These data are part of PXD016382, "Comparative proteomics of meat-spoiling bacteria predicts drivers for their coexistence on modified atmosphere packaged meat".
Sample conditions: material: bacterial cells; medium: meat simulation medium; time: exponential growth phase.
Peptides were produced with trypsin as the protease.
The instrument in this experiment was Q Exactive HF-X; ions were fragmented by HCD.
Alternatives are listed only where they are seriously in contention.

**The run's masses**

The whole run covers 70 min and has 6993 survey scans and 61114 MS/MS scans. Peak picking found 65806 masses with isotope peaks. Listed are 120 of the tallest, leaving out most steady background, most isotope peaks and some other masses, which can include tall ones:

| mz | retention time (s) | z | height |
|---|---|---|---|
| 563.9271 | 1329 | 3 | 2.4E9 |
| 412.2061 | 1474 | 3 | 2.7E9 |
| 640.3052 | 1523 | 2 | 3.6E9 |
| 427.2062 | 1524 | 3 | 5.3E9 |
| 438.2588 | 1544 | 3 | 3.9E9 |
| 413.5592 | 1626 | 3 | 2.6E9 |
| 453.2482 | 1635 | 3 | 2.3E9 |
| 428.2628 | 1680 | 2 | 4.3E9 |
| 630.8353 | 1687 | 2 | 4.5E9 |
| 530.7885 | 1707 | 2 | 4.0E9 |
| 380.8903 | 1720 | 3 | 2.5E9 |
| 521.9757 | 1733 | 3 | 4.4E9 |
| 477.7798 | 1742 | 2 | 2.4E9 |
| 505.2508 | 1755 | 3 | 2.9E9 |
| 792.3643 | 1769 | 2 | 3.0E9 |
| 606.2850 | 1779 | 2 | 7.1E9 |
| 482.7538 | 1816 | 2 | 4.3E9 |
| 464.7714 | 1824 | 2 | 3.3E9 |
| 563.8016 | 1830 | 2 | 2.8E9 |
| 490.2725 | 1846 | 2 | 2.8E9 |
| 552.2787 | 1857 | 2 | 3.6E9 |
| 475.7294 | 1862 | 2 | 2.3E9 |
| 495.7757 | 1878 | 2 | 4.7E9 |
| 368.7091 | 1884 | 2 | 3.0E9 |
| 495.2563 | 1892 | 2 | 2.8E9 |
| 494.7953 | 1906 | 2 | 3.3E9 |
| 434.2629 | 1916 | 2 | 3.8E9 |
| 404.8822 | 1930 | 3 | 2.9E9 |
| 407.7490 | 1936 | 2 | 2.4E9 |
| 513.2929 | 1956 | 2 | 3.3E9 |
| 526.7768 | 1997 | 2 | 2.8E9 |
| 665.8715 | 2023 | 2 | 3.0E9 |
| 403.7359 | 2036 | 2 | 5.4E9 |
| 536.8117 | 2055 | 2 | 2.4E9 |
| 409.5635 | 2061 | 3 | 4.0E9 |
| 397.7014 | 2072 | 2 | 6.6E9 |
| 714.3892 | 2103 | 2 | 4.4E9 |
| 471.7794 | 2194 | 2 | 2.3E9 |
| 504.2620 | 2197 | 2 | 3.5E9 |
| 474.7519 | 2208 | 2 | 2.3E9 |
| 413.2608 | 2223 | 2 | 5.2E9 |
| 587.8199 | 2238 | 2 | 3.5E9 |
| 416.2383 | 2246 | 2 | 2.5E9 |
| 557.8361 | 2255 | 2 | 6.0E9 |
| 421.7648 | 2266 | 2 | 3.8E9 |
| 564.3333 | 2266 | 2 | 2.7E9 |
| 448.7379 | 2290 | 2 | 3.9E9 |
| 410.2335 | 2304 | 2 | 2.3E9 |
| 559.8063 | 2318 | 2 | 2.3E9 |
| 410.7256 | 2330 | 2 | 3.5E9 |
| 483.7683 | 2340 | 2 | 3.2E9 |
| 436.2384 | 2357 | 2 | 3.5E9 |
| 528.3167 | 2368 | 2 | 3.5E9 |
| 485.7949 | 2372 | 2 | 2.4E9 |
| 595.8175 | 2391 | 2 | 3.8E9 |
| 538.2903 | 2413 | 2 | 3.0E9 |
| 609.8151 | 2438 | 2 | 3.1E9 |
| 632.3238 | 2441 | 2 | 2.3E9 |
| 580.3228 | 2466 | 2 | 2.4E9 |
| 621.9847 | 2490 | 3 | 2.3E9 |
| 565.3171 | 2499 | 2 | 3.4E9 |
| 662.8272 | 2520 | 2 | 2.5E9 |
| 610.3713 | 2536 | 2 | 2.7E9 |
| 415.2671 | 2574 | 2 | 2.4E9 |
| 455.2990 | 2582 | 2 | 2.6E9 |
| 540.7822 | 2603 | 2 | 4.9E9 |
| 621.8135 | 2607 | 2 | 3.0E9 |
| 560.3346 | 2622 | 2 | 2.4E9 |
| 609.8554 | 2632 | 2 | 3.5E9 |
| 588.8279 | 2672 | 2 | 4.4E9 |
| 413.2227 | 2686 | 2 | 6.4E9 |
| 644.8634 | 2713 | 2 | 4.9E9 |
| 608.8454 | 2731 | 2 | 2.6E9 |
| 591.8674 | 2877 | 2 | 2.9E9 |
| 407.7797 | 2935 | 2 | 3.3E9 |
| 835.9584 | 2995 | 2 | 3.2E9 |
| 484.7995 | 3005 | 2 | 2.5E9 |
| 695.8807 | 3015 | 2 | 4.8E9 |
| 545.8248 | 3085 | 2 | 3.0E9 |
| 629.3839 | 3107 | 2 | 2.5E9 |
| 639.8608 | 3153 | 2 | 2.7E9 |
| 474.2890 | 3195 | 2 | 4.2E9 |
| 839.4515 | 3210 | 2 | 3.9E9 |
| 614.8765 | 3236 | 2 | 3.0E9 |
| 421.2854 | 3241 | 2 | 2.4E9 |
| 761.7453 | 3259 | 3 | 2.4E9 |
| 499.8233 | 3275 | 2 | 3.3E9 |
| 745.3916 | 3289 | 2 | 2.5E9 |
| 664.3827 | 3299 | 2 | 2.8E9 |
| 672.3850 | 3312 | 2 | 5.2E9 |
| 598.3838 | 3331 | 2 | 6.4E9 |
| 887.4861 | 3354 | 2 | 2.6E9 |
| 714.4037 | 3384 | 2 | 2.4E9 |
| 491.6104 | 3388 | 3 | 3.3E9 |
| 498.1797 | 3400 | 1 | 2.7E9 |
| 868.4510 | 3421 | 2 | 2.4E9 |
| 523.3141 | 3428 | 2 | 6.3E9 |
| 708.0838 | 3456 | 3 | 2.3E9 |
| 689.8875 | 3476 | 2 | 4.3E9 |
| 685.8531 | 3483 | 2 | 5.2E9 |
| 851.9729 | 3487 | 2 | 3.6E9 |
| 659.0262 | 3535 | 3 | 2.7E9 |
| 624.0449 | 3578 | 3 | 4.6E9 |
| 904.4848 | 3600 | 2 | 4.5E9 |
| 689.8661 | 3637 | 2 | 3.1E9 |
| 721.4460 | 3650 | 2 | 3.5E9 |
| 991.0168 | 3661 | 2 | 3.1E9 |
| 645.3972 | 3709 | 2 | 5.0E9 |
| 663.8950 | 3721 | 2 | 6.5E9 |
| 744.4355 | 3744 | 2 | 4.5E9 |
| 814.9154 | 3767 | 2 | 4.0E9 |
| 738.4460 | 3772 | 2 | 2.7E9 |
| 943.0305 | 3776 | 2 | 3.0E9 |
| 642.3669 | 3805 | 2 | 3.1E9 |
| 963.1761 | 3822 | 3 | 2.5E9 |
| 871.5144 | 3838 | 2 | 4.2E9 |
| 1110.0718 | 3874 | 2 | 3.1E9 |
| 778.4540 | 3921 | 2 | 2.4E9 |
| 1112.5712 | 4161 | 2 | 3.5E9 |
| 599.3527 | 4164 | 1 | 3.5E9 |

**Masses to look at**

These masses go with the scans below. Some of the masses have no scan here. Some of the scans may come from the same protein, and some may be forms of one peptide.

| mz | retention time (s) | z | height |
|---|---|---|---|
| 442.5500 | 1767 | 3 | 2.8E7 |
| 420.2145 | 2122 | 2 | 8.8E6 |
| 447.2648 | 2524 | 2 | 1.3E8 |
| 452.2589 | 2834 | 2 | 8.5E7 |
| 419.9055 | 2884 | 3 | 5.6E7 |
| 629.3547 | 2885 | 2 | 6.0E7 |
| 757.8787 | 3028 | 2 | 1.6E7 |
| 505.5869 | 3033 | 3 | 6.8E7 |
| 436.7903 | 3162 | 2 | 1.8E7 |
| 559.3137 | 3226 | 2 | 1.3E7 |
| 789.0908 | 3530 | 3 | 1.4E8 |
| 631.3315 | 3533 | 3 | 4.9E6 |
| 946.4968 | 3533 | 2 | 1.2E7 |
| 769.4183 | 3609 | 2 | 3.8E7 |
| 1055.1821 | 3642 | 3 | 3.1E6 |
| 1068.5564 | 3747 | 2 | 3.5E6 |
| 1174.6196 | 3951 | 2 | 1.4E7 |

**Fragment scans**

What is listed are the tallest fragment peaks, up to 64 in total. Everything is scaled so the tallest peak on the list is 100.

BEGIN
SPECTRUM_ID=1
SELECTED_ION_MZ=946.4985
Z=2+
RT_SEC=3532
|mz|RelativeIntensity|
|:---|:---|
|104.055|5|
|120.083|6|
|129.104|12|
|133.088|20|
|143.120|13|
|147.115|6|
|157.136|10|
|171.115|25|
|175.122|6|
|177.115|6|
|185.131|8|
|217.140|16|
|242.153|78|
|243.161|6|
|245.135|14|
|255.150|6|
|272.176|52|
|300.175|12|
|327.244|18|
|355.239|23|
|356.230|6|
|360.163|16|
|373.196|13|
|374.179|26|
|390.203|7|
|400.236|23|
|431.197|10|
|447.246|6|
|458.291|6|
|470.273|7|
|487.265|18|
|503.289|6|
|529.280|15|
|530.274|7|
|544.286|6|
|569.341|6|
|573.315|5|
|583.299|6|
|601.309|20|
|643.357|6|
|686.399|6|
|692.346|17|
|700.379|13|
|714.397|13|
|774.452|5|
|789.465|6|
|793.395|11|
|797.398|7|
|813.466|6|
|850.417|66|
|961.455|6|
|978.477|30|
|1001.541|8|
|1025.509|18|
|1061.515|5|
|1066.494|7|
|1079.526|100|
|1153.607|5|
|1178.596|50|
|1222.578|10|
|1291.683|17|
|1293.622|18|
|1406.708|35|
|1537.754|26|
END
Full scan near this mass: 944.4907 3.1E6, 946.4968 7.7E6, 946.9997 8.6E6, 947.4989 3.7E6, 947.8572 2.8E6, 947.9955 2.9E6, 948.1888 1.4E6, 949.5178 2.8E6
Fragment assignments: 175.122 is y_1 +R, 272.176 is y_2 +P, 400.236 is y_3 +Q, 529.280 is y_4 +E, 692.346 is y_5 +Y, 793.395 is y_6 +T, 850.417 is y_7 +G, 978.477 is y_8 +Q, 1079.526 is y_9 +T, 1178.596 is y_10 +V, 1291.683 is y_11 +L, 1406.708 is y_12 +D, 1537.754 is y_13 +M, 171.115 is b_2 +GI, 242.153 is b_3 +A, 355.239 is b_4 +I, 601.309 is b_6 +MD, 714.397 is b_7 +L, 813.466 is b_8 +V, 255.150 is y_2-NH3, 961.455 is y_8-NH3, 1061.515 is y_9-H2O, 583.299 is b_6-H2O, 143.120 is a_2, 327.244 is a_4, 573.315 is a_6, 686.399 is a_7, 157.136 is int IA-CO, 185.131 is int IA, 360.163 is int IMD, 104.055 is imm M
Likeliest peptide: GIAIMDLVTQGTYEQPR 0.99
Source protein: 6-phospho-beta-glucosidase (CKN69_04130, A0A7Z8D2D8)
Another precursor seems to contribute: MIELIASDMDGTLLNEK, 2+, precursor 946.99. Ions: 147.115 is y_1, 245.135 is b_2, 374.179 is b_3, 390.203 is y_3, 487.265 is b_4, 503.289 is y_4, 774.452 is y_7, 1222.578 is y_11, 1293.622 is y_12

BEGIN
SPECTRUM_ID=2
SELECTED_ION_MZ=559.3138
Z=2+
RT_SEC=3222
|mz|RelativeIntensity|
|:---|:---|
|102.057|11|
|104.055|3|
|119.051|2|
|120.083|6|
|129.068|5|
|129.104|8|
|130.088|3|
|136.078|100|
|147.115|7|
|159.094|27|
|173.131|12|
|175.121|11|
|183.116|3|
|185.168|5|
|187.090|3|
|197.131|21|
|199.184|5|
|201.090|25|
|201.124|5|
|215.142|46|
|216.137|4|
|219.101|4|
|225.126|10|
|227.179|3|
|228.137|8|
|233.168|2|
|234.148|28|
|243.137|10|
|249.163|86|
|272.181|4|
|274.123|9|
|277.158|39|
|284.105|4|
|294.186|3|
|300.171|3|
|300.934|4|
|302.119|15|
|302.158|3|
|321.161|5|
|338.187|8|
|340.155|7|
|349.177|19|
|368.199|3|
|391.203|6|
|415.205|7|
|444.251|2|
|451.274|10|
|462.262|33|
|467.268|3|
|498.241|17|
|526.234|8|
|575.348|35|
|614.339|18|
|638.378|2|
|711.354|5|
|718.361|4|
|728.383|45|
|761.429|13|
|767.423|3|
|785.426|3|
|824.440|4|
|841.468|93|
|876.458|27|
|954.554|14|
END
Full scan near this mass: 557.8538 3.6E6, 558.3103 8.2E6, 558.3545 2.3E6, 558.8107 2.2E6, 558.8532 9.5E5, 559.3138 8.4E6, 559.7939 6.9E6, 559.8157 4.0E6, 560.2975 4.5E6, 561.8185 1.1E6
Fragment assignments: 175.121 is y_1 +R, 338.187 is y_2 +Y, 451.274 is y_3 +L, 614.339 is y_4 +Y, 728.383 is y_5 +N, 841.468 is y_6 +L, 954.554 is y_7 +L, 277.158 is b_2 +YL, 321.161 is y_2-NH3, 711.354 is y_5-NH3, 824.440 is y_6-NH3, 249.163 is a_2, 199.184 is int LL-CO, 227.179 is int LL, 228.137 is int LN, 391.203 is int LNY, 136.078 is imm Y
Likeliest peptide: YLLNYLYR 0.99
Source protein: 6-phospho-beta-glucosidase (CKN69_04130, A0A7Z8D2D8)

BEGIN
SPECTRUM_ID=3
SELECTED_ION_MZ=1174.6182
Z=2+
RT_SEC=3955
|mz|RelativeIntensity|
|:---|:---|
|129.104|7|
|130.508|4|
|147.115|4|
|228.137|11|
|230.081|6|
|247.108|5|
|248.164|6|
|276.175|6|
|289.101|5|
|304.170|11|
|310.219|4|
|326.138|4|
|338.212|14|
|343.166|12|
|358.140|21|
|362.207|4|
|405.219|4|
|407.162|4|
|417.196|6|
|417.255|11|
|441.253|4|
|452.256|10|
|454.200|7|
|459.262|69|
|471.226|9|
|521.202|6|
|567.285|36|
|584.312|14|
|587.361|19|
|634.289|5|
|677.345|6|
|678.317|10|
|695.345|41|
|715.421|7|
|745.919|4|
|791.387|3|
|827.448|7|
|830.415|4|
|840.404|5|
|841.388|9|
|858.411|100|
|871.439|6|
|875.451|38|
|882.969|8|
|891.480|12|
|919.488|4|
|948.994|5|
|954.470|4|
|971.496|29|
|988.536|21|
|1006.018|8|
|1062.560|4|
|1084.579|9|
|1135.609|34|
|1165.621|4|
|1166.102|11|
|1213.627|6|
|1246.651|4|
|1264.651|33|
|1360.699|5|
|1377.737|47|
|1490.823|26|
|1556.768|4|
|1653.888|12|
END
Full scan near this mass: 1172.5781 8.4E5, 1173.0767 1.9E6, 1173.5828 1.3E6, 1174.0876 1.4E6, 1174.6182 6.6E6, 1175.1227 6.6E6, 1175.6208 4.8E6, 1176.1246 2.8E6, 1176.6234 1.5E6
Fragment assignments: 147.115 is y_1 +K, 248.164 is y_2 +T, 362.207 is y_3 +N, 459.262 is y_4 +P, 587.361 is y_5 +K, 715.421 is y_6 +Q, 875.451 is y_7 +C(+57.02), 988.536 is y_8 +I, 1135.609 is y_9 +F, 1264.651 is y_10 +E, 1377.737 is y_11 +L, 1490.823 is y_12 +I, 745.919 is y_12^2, 1653.888 is y_13 +Y, 827.448 is y_13^2, 891.480 is y_14^2 +Q, 948.994 is y_15^2 +D, 1006.018 is y_16^2 +N, 1062.560 is y_17^2 +I, 338.212 is b_3 +(-17.03)-QII, 452.256 is b_4 +N, 567.285 is b_5 +D, 695.345 is b_6 +Q, 858.411 is b_7 +Y, 971.496 is b_8 +I, 1084.579 is b_9 +L, 1213.627 is b_10 +E, 1360.699 is b_11 +F, 129.104 is y_1-H2O, 441.253 is y_4-H2O, 1246.651 is y_10-H2O, 882.969 is y_14-NH3^2, 678.317 is b_6-NH3, 840.404 is b_7-H2O, 841.388 is b_7-NH3, 954.470 is b_8-NH3, 310.219 is a_3, 830.415 is a_7, 1165.621 is precursor-H2O^2, 1166.102 is precursor-NH3^2, 228.137 is int IN, 230.081 is int ND, 289.101 is int C(+57.02)Q, 343.166 is int IND, 358.140 is int NDQ, 405.219 is int QYI, 407.162 is int DQY, 417.196 is int C(+57.02)QK, 471.226 is int INDQ, 521.202 is int NDQY
Likeliest peptide: (-17.03)-QIINDQYILEFIC(+57.02)QKPNTK 0.99
Source protein: Carbamoyl-phosphate synthase small subunit (CKN69_01940, A0A5F0MX12)

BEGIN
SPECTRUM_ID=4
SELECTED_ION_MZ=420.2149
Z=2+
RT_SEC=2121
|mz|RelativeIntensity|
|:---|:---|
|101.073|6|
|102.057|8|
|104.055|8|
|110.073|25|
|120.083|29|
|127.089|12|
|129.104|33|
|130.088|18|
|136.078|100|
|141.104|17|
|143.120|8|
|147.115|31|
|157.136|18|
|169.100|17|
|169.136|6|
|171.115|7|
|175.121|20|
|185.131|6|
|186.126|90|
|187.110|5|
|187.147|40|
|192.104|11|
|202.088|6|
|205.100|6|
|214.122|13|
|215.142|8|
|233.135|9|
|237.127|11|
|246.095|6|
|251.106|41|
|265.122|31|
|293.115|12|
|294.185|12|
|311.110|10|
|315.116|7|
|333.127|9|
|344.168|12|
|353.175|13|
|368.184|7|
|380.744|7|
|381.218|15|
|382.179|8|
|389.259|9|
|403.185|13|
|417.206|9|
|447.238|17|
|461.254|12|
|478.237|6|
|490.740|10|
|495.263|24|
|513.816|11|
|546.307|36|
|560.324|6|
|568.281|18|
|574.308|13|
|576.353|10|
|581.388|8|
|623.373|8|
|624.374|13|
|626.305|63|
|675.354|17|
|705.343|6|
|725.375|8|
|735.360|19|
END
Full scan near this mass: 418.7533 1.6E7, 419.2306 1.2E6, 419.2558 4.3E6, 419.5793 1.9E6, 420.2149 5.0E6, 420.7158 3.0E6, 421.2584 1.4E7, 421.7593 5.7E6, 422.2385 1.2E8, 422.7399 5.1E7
Fragment assignments: 147.115 is y_1 +K, 294.185 is y_2 +F, 381.218 is y_3 +S, 495.263 is y_4 +N, 626.305 is y_5 +M, 725.375 is y_6 +V, 214.122 is b_2 +NV, 129.104 is y_1-H2O, 130.088 is y_1-NH3, 478.237 is y_4-NH3, 186.126 is a_2, 315.116 is int MNS-H2O, 333.127 is int MNS, 104.055 is imm M, 120.083 is imm F
Likeliest peptide: NVMNSFK 0.99
Source protein: 6-phospho-beta-glucosidase (CKN69_04130, A0A7Z8D2D8)

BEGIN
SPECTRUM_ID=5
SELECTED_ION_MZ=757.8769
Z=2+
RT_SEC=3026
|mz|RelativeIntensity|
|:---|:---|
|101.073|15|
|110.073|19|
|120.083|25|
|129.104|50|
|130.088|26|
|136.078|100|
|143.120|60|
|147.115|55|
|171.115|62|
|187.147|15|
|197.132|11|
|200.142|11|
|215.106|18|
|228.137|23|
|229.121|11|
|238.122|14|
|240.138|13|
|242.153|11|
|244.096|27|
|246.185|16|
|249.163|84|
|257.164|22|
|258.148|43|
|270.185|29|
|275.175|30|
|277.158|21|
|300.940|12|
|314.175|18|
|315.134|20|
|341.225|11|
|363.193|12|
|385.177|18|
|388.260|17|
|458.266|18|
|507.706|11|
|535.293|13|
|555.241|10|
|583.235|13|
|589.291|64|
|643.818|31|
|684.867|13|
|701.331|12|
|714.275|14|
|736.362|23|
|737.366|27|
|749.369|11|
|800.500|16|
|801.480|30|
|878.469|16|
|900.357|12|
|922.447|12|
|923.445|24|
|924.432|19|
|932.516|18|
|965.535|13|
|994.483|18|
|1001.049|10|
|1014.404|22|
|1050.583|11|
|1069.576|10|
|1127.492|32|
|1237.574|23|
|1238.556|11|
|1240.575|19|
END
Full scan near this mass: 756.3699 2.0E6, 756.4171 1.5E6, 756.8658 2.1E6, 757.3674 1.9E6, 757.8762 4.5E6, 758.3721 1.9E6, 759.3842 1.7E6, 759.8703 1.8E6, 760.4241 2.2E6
Fragment assignments: 147.115 is y_1 +K, 275.175 is y_2 +Q, 388.260 is y_3 +L, 801.480 is y_6 +WNL, 932.516 is y_7 +M, 1069.576 is y_8 +H, 535.293 is y_8^2, 643.818 is y_10^2 +GC(+57.02), 701.331 is y_11^2 +D, 229.121 is b_2 +LD, 583.235 is b_5 +GC(+57.02)H, 714.275 is b_6 +M, 900.357 is b_7 +W, 1014.404 is b_8 +N, 507.706 is b_8^2, 1127.492 is b_9 +L, 1240.575 is b_10 +L, 129.104 is y_1-H2O, 130.088 is y_1-NH3, 257.164 is y_2-H2O, 555.241 is b_9-H2O^2, 258.148 is a_3, 749.369 is precursor-NH3^2, 341.225 is int NLL, 101.073 is imm Q, 110.073 is imm H
Likeliest peptide: LDGC(+57.02)HMWNLLQK 0.99
Source protein: Carbamoyl-phosphate synthase small subunit (CKN69_01940, A0A5F0MX12)

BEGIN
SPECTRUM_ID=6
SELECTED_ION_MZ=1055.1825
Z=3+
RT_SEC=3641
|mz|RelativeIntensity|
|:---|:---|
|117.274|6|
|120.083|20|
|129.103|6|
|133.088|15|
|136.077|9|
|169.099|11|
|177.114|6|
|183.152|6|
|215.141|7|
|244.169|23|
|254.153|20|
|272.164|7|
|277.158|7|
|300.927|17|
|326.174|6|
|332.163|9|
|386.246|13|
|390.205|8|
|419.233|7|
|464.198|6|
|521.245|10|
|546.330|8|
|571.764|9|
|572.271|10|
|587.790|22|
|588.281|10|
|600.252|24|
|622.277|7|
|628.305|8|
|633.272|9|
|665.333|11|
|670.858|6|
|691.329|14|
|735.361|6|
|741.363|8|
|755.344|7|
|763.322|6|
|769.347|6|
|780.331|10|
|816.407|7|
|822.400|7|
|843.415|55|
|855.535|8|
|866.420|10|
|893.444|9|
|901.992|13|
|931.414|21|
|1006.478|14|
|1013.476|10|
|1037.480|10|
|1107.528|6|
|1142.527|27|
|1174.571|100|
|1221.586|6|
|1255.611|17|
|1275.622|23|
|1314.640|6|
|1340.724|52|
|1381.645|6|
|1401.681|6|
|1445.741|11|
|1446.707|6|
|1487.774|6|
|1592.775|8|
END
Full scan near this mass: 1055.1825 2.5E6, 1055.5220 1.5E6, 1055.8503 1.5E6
Fragment assignments: 244.169 is y_2 +PK, 633.272 is y_5 +NC(+57.02)D, 843.415 is y_7 +PL, 1006.478 is y_8 +Y, 1174.571 is y_10 +PA, 587.790 is y_10^2, 1275.622 is y_11 +T, 1445.741 is y_13 +GL, 665.333 is b_6, 866.420 is b_8 +SN, 1013.476 is b_9 +F, 1142.527 is b_10 +E, 571.764 is b_10^2, 1255.611 is b_11 +I, 628.305 is b_11^2, 129.103 is y_1-H2O, 1314.640 is b_24-NH3^2, 169.099 is int PA, 215.141 is int LT, 254.153 is int GLT-H2O, 272.164 is int GLT, 332.163 is int PAY, 390.205 is int FEI, 419.233 is int FGLT, 600.252 is int PLNC(+57.02)D, 120.083 is imm F, 136.077 is imm Y, 572.271 is b_10^2 M+1
Likeliest peptide: LAHDIDSNFEIGC(+57.02)VFGLTPAYPLNC(+57.02)DPK 0.90
Source protein: 6-phospho-beta-glucosidase (CKN69_04130, A0A7Z8D2D8)

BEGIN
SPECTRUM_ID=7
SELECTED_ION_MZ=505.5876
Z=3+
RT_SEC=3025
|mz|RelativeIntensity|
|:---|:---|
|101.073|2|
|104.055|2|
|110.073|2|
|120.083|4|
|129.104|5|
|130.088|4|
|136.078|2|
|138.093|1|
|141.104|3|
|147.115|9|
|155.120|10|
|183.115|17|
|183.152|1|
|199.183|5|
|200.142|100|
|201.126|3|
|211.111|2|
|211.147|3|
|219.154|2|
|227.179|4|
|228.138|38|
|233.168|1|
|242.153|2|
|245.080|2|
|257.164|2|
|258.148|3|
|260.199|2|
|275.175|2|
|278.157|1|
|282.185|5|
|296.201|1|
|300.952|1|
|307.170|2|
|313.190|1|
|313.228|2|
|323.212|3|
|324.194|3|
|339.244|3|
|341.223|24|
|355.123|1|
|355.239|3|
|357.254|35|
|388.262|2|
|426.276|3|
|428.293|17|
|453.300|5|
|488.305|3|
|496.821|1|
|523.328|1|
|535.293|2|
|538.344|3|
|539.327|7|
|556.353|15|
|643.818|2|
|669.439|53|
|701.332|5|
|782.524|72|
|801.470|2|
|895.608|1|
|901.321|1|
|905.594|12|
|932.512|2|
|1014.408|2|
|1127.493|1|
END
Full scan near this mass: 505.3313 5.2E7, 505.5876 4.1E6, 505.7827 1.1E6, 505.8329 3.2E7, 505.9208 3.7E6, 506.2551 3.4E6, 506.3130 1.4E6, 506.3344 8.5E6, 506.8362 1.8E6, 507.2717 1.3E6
The same neutral mass as scan 5, at another charge and at about the same time. The peaks in common include that scan's y_1, y_2, y_3, y_6, y_7, y_8^2, y_10^2 and y_11^2.
Fragment assignments: 147.115 is y_1 +K, 275.175 is y_2 +Q, 138.093 is y_2^2, 388.262 is y_3 +L, 801.470 is y_6 +WNL, 932.512 is y_7 +M, 535.293 is y_8^2 +H, 643.818 is y_10^2 +GC(+57.02), 701.332 is y_11^2 +D, 1014.408 is b_8, 1127.493 is b_9 +L, 129.104 is y_1-H2O, 130.088 is y_1-NH3, 257.164 is y_2-H2O, 211.111 is b_2-H2O, 201.126 is a_2, 258.148 is a_3, 101.073 is imm Q, 104.055 is imm M, 110.073 is imm H
Likeliest peptide: LDGC(+57.02)HMWNLLQK 0.90
Source protein: Carbamoyl-phosphate synthase small subunit (CKN69_01940, A0A5F0MX12)
Another precursor seems to contribute: NLLLQAPLK, 2+, precursor 505.33. Ions: 228.138 is b_2, 260.199 is y_2, 341.223 is b_3, 357.254 is y_3, 428.293 is y_4, 556.353 is y_5, 669.439 is y_6, 782.524 is y_7, 895.608 is y_8

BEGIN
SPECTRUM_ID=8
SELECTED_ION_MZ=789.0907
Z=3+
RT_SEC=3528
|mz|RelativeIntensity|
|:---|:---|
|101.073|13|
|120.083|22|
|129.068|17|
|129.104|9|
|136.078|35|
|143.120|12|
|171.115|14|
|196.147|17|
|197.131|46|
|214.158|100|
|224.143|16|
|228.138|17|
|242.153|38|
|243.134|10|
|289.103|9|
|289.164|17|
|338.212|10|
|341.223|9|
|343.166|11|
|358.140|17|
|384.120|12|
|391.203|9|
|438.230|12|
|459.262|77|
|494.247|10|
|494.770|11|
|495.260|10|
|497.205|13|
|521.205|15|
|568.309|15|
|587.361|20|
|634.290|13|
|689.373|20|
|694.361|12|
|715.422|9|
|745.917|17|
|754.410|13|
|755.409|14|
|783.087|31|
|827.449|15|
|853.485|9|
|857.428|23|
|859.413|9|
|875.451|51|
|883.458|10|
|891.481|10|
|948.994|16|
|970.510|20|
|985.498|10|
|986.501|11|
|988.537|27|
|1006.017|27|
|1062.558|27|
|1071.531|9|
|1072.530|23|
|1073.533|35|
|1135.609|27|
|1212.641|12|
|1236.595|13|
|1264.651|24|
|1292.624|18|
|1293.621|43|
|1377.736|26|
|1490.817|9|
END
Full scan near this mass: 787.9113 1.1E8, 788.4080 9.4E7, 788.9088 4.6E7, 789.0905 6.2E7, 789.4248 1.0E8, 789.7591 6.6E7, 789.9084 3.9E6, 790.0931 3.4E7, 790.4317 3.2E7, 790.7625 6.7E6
Relative to scan 3, the neutral mass is about 17.03 Da heavier. Recurring here: scan 3's y_10, y_11, y_12^2, y_13^2, y_14^2, y_15^2, y_16^2 and y_17^2.
Fragment assignments: 459.262 is y_4, 587.361 is y_5 +K, 715.422 is y_6 +Q, 875.451 is y_7 +C(+57.02), 438.230 is y_7^2, 988.537 is y_8 +I, 494.770 is y_8^2, 1135.609 is y_9 +F, 568.309 is y_9^2, 1264.651 is y_10 +E, 1377.736 is y_11 +L, 689.373 is y_11^2, 745.917 is y_12^2 +I, 827.449 is y_13^2 +Y, 891.481 is y_14^2 +Q, 948.994 is y_15^2 +D, 1006.017 is y_16^2 +N, 1062.558 is y_17^2 +I, 242.153 is b_2 +QI, 1490.817 is b_12, 129.104 is y_1-H2O, 224.143 is b_2-H2O, 338.212 is b_3-NH3, 694.361 is b_6-H2O, 857.428 is b_7-H2O, 970.510 is b_8-H2O, 1212.641 is b_10-H2O, 101.073 is a_1, 214.158 is a_2, 783.087 is precursor-H2O^3, 228.138 is int IN, 289.103 is int C(+57.02)Q, 341.223 is int IIN, 343.166 is int IND, 358.140 is int NDQ, 521.205 is int NDQY, 120.083 is imm F, 136.078 is imm Y
Likeliest peptide: QIINDQYILEFIC(+57.02)QKPNTK 0.99
Source protein: Carbamoyl-phosphate synthase small subunit (CKN69_01940, A0A5F0MX12)

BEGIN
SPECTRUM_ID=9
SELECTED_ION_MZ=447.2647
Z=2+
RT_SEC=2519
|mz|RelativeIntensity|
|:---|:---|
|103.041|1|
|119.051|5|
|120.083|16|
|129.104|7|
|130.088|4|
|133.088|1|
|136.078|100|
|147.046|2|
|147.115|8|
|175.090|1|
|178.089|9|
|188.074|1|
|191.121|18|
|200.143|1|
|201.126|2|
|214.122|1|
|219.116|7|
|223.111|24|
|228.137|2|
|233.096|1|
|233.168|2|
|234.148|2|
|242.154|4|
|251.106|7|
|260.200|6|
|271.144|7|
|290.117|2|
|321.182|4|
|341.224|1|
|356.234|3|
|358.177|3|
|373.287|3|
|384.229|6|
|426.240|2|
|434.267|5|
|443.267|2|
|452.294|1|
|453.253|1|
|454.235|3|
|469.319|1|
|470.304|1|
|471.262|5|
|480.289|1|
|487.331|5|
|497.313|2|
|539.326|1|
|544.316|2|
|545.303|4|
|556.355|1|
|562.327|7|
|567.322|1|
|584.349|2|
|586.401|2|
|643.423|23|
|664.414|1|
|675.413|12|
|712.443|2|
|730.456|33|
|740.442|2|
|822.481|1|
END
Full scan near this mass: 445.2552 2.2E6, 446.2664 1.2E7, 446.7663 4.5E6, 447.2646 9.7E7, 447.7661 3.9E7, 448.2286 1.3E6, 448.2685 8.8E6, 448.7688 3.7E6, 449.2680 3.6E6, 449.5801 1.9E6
Fragment assignments: 147.115 is y_1 +K, 260.200 is y_2 +L, 373.287 is y_3 +L, 487.331 is y_4 +N, 586.401 is y_5 +V, 643.423 is y_6 +G, 730.456 is y_7 +S, 251.106 is b_2 +YS, 129.104 is y_1-H2O, 130.088 is y_1-NH3, 469.319 is y_4-H2O, 470.304 is y_4-NH3, 712.443 is y_7-H2O, 233.096 is b_2-H2O, 290.117 is b_3-H2O, 223.111 is a_2, 200.143 is int NL-CO, 214.122 is int VN, 228.137 is int NL, 271.144 is int GVN, 341.224 is int NLL, 358.177 is int SGVN, 384.229 is int GVNL, 136.078 is imm Y
Likeliest peptide: YSGVNLLK 0.99
Source protein: Carbamoyl-phosphate synthase small subunit (CKN69_01940, A0A5F0MX12)

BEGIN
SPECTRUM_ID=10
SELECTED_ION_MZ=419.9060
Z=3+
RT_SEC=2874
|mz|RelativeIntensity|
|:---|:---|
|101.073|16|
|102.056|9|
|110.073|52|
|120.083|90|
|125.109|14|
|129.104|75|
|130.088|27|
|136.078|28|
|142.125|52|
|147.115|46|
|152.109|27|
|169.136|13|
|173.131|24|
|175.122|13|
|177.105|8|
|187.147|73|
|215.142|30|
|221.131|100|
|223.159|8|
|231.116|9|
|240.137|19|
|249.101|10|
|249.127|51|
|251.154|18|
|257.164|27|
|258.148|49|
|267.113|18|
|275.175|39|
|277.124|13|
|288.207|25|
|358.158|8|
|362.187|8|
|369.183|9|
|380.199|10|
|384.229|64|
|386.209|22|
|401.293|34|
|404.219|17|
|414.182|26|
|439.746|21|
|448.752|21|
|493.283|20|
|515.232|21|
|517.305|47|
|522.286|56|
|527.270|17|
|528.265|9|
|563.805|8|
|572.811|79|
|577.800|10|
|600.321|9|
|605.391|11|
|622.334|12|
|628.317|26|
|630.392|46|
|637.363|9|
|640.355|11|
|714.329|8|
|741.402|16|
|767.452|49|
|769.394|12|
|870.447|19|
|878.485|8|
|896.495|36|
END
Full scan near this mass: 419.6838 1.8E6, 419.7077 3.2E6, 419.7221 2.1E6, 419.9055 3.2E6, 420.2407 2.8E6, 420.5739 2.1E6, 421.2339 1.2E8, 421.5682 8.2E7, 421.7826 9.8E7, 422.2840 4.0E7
Fragment assignments: 147.115 is y_1 +K, 275.175 is y_2 +Q, 404.219 is y_3 +E, 517.305 is y_4 +L, 630.392 is y_5 +L, 767.452 is y_6 +H, 384.229 is y_6^2, 896.495 is y_7 +E, 448.752 is y_7^2, 522.286 is y_8^2 +F, 572.811 is y_9^2 +T, 215.142 is b_2 +LT, 628.317 is b_5 +FEH, 741.402 is b_6 +L, 129.104 is y_1-H2O, 130.088 is y_1-NH3, 257.164 is y_2-H2O, 258.148 is y_2-NH3, 386.209 is y_3-H2O, 878.485 is y_7-H2O, 439.746 is y_7-H2O^2, 563.805 is y_9-H2O^2, 187.147 is a_2, 600.321 is a_5, 221.131 is int TF-CO, 223.159 is int HL-CO, 231.116 is int TF-H2O, 249.101 is int EH-H2O, 249.127 is int TF, 251.154 is int HL, 267.113 is int EH, 277.124 is int FE, 362.187 is int EHL-H2O, 380.199 is int EHL, 414.182 is int FEH, 493.283 is int EHLL, 515.232 is int TFEH, 527.270 is int FEHL, 101.073 is imm Q, 102.056 is imm E, 110.073 is imm H, 120.083 is imm F
Likeliest peptide: LTFEHLLEQK 0.99
Source protein: Carbamoyl-phosphate synthase small subunit (CKN69_01940, A0A5F0MX12)

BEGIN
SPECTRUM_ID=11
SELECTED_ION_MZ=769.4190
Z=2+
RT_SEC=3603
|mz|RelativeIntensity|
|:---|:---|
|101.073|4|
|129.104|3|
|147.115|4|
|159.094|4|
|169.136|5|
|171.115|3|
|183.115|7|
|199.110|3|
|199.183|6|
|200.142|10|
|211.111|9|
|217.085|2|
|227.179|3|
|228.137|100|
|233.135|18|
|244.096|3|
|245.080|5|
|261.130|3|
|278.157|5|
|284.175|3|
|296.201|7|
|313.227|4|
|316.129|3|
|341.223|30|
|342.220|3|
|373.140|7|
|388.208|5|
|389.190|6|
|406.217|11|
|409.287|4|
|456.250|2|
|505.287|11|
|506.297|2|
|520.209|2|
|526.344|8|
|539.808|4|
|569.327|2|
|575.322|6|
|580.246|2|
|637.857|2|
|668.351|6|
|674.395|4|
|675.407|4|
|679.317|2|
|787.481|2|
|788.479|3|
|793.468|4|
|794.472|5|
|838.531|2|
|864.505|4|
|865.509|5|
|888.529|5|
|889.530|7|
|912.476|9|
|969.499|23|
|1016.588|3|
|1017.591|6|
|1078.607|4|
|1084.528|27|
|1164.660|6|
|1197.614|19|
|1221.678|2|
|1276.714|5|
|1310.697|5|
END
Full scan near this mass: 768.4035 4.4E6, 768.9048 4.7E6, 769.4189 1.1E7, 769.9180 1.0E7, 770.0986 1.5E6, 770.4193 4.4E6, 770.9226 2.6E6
Fragment assignments: 147.115 is y_1 +K, 278.157 is y_2 +M, 406.217 is y_3 +Q, 505.287 is y_4 +V, 668.351 is y_5 +Y, 912.476 is y_7 +PF, 969.499 is y_8 +G, 1084.528 is y_9 +D, 1197.614 is y_10 +L, 1310.697 is y_11 +I, 228.137 is b_2 +LN, 341.223 is b_3 +I, 129.104 is y_1-H2O, 261.130 is y_2-NH3, 388.208 is y_3-H2O, 389.190 is y_3-NH3, 211.111 is b_2-NH3, 200.142 is a_2, 313.227 is a_3, 199.183 is int IL-CO, 227.179 is int IL, 456.250 is int NILD, 101.073 is imm Q
Likeliest peptide: LNILDGPFYVQMK 0.99
Source protein: Carbamoyl-phosphate synthase small subunit (CKN69_01940, A0A5F0MX12)

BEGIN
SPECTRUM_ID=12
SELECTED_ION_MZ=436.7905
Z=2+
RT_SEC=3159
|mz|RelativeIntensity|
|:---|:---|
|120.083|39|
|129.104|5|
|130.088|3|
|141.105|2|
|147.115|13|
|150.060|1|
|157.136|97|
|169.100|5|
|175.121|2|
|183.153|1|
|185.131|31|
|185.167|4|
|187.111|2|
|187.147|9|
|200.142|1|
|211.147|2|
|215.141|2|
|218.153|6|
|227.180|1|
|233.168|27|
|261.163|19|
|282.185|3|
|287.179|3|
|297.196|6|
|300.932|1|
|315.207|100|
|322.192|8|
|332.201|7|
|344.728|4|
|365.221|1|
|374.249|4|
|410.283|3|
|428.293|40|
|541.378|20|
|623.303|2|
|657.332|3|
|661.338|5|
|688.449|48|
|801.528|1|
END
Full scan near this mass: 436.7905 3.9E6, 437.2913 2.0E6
Fragment assignments: 147.115 is y_1 +K, 218.153 is y_2 +A, 315.207 is y_3 +P, 428.293 is y_4 +L, 541.378 is y_5 +I, 688.449 is y_6 +F, 344.728 is y_6^2, 801.528 is y_7 +L, 185.131 is b_2 +AL, 332.201 is b_3 +F, 129.104 is y_1-H2O, 130.088 is y_1-NH3, 200.142 is y_2-H2O, 297.196 is y_3-H2O, 410.283 is y_4-H2O, 157.136 is a_2, 141.105 is int PA-CO, 169.100 is int PA, 183.153 is int LP-CO, 211.147 is int LP, 227.180 is int IL, 233.168 is int LF-CO, 261.163 is int LF, 282.185 is int LPA, 374.249 is int LFI, 120.083 is imm F
Likeliest peptide: ALFILPAK 0.99
Source protein: ABC transporter permease (CKN69_13185, A0A2R8A237)

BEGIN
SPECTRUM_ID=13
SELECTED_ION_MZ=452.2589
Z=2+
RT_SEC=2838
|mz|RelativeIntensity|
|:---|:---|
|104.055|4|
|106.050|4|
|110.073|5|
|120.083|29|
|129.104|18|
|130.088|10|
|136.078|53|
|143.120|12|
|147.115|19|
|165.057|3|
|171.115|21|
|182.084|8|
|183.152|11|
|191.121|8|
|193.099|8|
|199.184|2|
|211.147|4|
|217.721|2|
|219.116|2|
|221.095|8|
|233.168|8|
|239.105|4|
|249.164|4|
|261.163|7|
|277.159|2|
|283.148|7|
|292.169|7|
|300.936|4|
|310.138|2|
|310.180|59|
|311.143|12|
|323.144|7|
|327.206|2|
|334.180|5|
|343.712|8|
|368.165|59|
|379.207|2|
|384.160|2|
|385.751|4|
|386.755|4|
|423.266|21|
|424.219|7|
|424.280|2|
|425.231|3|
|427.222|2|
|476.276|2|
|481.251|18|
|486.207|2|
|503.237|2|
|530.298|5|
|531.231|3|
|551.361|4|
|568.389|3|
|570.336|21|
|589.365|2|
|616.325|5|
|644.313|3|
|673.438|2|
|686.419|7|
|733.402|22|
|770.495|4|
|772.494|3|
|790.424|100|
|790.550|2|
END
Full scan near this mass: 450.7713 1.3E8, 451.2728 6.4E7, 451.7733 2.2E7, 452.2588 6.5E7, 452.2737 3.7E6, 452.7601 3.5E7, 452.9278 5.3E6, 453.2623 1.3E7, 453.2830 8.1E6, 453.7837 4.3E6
Fragment assignments: 147.115 is y_1 +K, 310.180 is y_2 +Y, 423.266 is y_3 +I, 570.336 is y_4 +F, 733.402 is y_5 +Y, 790.424 is y_6 +G, 171.115 is b_2 +IG, 334.180 is b_3 +Y, 481.251 is b_4 +F, 129.104 is y_1-H2O, 130.088 is y_1-NH3, 292.169 is y_2-H2O, 277.159 is y_4-NH3^2, 143.120 is a_2, 193.099 is int GY-CO, 221.095 is int GY, 233.168 is int FI-CO, 261.163 is int FI, 283.148 is int YF-CO, 311.143 is int YF, 368.165 is int GYF, 120.083 is imm F, 136.078 is imm Y
Likeliest peptide: IGYFIYK 0.99
Source protein: Carbamoyl-phosphate synthase small subunit (CKN69_01940, A0A5F0MX12)

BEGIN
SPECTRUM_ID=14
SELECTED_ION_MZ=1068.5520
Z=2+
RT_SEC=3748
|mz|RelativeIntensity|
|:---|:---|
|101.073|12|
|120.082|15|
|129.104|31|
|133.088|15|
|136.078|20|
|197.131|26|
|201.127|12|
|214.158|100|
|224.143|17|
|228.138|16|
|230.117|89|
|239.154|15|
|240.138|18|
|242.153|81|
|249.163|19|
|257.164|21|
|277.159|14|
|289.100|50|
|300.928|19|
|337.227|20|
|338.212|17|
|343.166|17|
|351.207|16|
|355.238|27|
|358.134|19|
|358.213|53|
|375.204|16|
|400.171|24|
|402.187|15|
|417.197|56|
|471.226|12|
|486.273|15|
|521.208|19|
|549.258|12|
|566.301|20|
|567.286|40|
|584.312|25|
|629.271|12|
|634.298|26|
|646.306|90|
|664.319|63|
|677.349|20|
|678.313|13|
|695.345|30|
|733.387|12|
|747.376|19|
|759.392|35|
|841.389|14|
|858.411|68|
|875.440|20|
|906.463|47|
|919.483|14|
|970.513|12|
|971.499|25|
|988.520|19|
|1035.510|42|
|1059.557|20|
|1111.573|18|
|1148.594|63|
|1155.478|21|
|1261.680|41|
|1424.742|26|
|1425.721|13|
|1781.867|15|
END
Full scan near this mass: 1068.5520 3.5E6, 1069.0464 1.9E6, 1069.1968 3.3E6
Compared with scan 8, the neutral mass is about 229.16 Da lighter. Shared peaks include that scan's b_2. Shifted by that mass: that scan's y_6 to 486.273 (y_4 here), y_8 to 759.392 (y_6 here), y_9 to 906.463 (y_7 here), y_10 to 1035.510 (y_8 here), y_11 to 1148.594 (y_9 here).
Fragment assignments: 230.117 is y_2 +PN, 358.213 is y_3 +K, 486.273 is y_4 +Q, 646.306 is y_5 +C(+57.02), 759.392 is y_6 +I, 906.463 is y_7 +F, 1035.510 is y_8 +E, 1148.594 is y_9 +L, 1261.680 is y_10 +I, 1424.742 is y_11 +Y, 1781.867 is y_14 +NDQ, 242.153 is b_2 +QI, 355.238 is b_3 +I, 584.312 is b_5 +ND, 875.440 is b_7 +QY, 988.520 is b_8 +I, 224.143 is b_2-H2O, 337.227 is b_3-H2O, 338.212 is b_3-NH3, 566.301 is b_5-H2O, 567.286 is b_5-NH3, 695.345 is b_6-NH3, 858.411 is b_7-NH3, 970.513 is b_8-H2O, 971.499 is b_8-NH3, 101.073 is a_1, 214.158 is a_2, 1059.557 is precursor-H2O^2, 228.138 is int IN, 249.163 is int YI-CO, 257.164 is int QK, 277.159 is int YI, 289.100 is int C(+57.02)Q, 343.166 is int IND, 402.187 is int IC(+57.02)Q, 417.197 is int C(+57.02)QK, 471.226 is int INDQ, 521.208 is int NDQY, 549.258 is int FIC(+57.02)Q, 120.082 is imm F, 136.078 is imm Y
Likeliest peptide: QIINDQYILEFIC(+57.02)QKPN 0.99
Source protein: Carbamoyl-phosphate synthase small subunit (CKN69_01940, A0A5F0MX12)

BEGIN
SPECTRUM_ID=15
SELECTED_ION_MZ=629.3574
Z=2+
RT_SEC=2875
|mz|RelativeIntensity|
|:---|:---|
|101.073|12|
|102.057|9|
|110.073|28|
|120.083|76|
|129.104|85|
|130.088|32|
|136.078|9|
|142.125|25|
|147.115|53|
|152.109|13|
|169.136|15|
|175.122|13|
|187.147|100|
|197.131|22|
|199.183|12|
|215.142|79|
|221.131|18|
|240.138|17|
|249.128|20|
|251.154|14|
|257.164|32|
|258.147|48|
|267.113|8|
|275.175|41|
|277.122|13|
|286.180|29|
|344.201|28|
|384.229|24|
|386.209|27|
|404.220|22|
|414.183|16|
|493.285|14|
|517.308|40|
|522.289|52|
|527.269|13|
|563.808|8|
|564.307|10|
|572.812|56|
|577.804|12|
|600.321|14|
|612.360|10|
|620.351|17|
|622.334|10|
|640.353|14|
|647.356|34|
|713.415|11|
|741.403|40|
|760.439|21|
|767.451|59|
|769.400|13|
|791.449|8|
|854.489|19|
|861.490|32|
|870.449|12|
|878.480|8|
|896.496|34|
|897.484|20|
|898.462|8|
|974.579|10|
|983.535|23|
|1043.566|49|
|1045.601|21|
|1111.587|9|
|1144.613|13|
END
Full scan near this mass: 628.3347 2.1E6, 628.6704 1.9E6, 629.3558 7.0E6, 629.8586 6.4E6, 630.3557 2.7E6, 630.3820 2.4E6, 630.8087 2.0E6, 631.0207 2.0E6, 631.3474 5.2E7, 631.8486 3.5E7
Same neutral mass as scan 10, at another charge and at about the same time. The peaks in common include scan 10's y_2, y_3, y_4, y_6, y_6^2, y_7, y_8^2 and y_9^2.
Fragment assignments: 147.115 is y_1 +K, 275.175 is y_2 +Q, 404.220 is y_3 +E, 517.308 is y_4 +L, 767.451 is y_6 +HL, 384.229 is y_6^2, 896.496 is y_7 +E, 1043.566 is y_8 +F, 522.289 is y_8^2, 1144.613 is y_9 +T, 572.812 is y_9^2, 215.142 is b_2 +LT, 741.403 is b_6, 854.489 is b_7 +L, 983.535 is b_8 +E, 1111.587 is b_9 +Q, 129.104 is y_1-H2O, 130.088 is y_1-NH3, 257.164 is y_2-H2O, 258.147 is y_2-NH3, 386.209 is y_3-H2O, 878.480 is y_7-H2O, 563.808 is y_9-H2O^2, 197.131 is b_2-H2O, 344.201 is b_3-H2O, 187.147 is a_2, 620.351 is precursor-H2O^2, 221.131 is int TF-CO, 249.128 is int TF, 251.154 is int HL, 267.113 is int EH, 277.122 is int FE, 414.183 is int FEH, 493.285 is int EHLL, 527.269 is int FEHL, 101.073 is imm Q, 102.057 is imm E, 110.073 is imm H, 120.083 is imm F, 564.307 is y_9-H2O^2 M+1
Likeliest peptide: LTFEHLLEQK 0.99
Source protein: Carbamoyl-phosphate synthase small subunit (CKN69_01940, A0A5F0MX12)

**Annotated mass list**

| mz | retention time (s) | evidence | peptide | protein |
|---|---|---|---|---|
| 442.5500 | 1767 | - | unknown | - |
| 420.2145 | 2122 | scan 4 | NVMNSFK | 6-phospho-beta-glucosidase (A0A7Z8D2D8) |
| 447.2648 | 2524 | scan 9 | YSGVNLLK | Carbamoyl-phosphate synthase small subunit (A0A5F0MX12) |
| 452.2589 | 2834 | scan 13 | IGYFIYK | Carbamoyl-phosphate synthase small subunit (A0A5F0MX12) |
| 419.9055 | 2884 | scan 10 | LTFEHLLEQK | Carbamoyl-phosphate synthase small subunit (A0A5F0MX12) |
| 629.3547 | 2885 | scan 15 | LTFEHLLEQK | Carbamoyl-phosphate synthase small subunit (A0A5F0MX12) |
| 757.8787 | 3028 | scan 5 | LDGC(+57.02)HMWNLLQK | Carbamoyl-phosphate synthase small subunit (A0A5F0MX12) |
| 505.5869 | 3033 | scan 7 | LDGC(+57.02)HMWNLLQK | Carbamoyl-phosphate synthase small subunit (A0A5F0MX12) |
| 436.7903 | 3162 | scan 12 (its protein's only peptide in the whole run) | ALFILPAK | ABC transporter permease (A0A2R8A237) (rests on one peptide) |
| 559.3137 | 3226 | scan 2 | YLLNYLYR | 6-phospho-beta-glucosidase (A0A7Z8D2D8) |
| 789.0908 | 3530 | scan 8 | QIINDQYILEFIC(+57.02)QKPNTK | Carbamoyl-phosphate synthase small subunit (A0A5F0MX12) |
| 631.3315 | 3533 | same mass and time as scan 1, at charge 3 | GIAIMDLVTQGTYEQPR | 6-phospho-beta-glucosidase (A0A7Z8D2D8) |
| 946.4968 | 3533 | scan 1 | GIAIMDLVTQGTYEQPR | 6-phospho-beta-glucosidase (A0A7Z8D2D8) |
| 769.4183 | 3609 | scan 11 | LNILDGPFYVQMK | Carbamoyl-phosphate synthase small subunit (A0A5F0MX12) |
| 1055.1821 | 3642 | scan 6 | LAHDIDSNFEIGC(+57.02)VFGLTPAYPLNC(+57.02)DPK | 6-phospho-beta-glucosidase (A0A7Z8D2D8) |
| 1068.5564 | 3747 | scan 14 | QIINDQYILEFIC(+57.02)QKPN | Carbamoyl-phosphate synthase small subunit (A0A5F0MX12) |
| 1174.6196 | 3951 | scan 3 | (-17.03)-QIINDQYILEFIC(+57.02)QKPNTK | Carbamoyl-phosphate synthase small subunit (A0A5F0MX12) |

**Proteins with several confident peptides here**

- Scans 1, 2, 4 and 6: 4 peptides of 6-phospho-beta-glucosidase (CKN69_04130, A0A7Z8D2D8). These scans cover residues 27-43, 224-258 and 355-362 of its 473 residues.
- Scans 3, 5, 7, 8, 9, 10, 11, 13, 14 and 15: 7 peptides of Carbamoyl-phosphate synthase small subunit (CKN69_01940, A0A5F0MX12). These scans cover residues 231-243, 258-287, 295-313 and 349-355 of its 356 residues.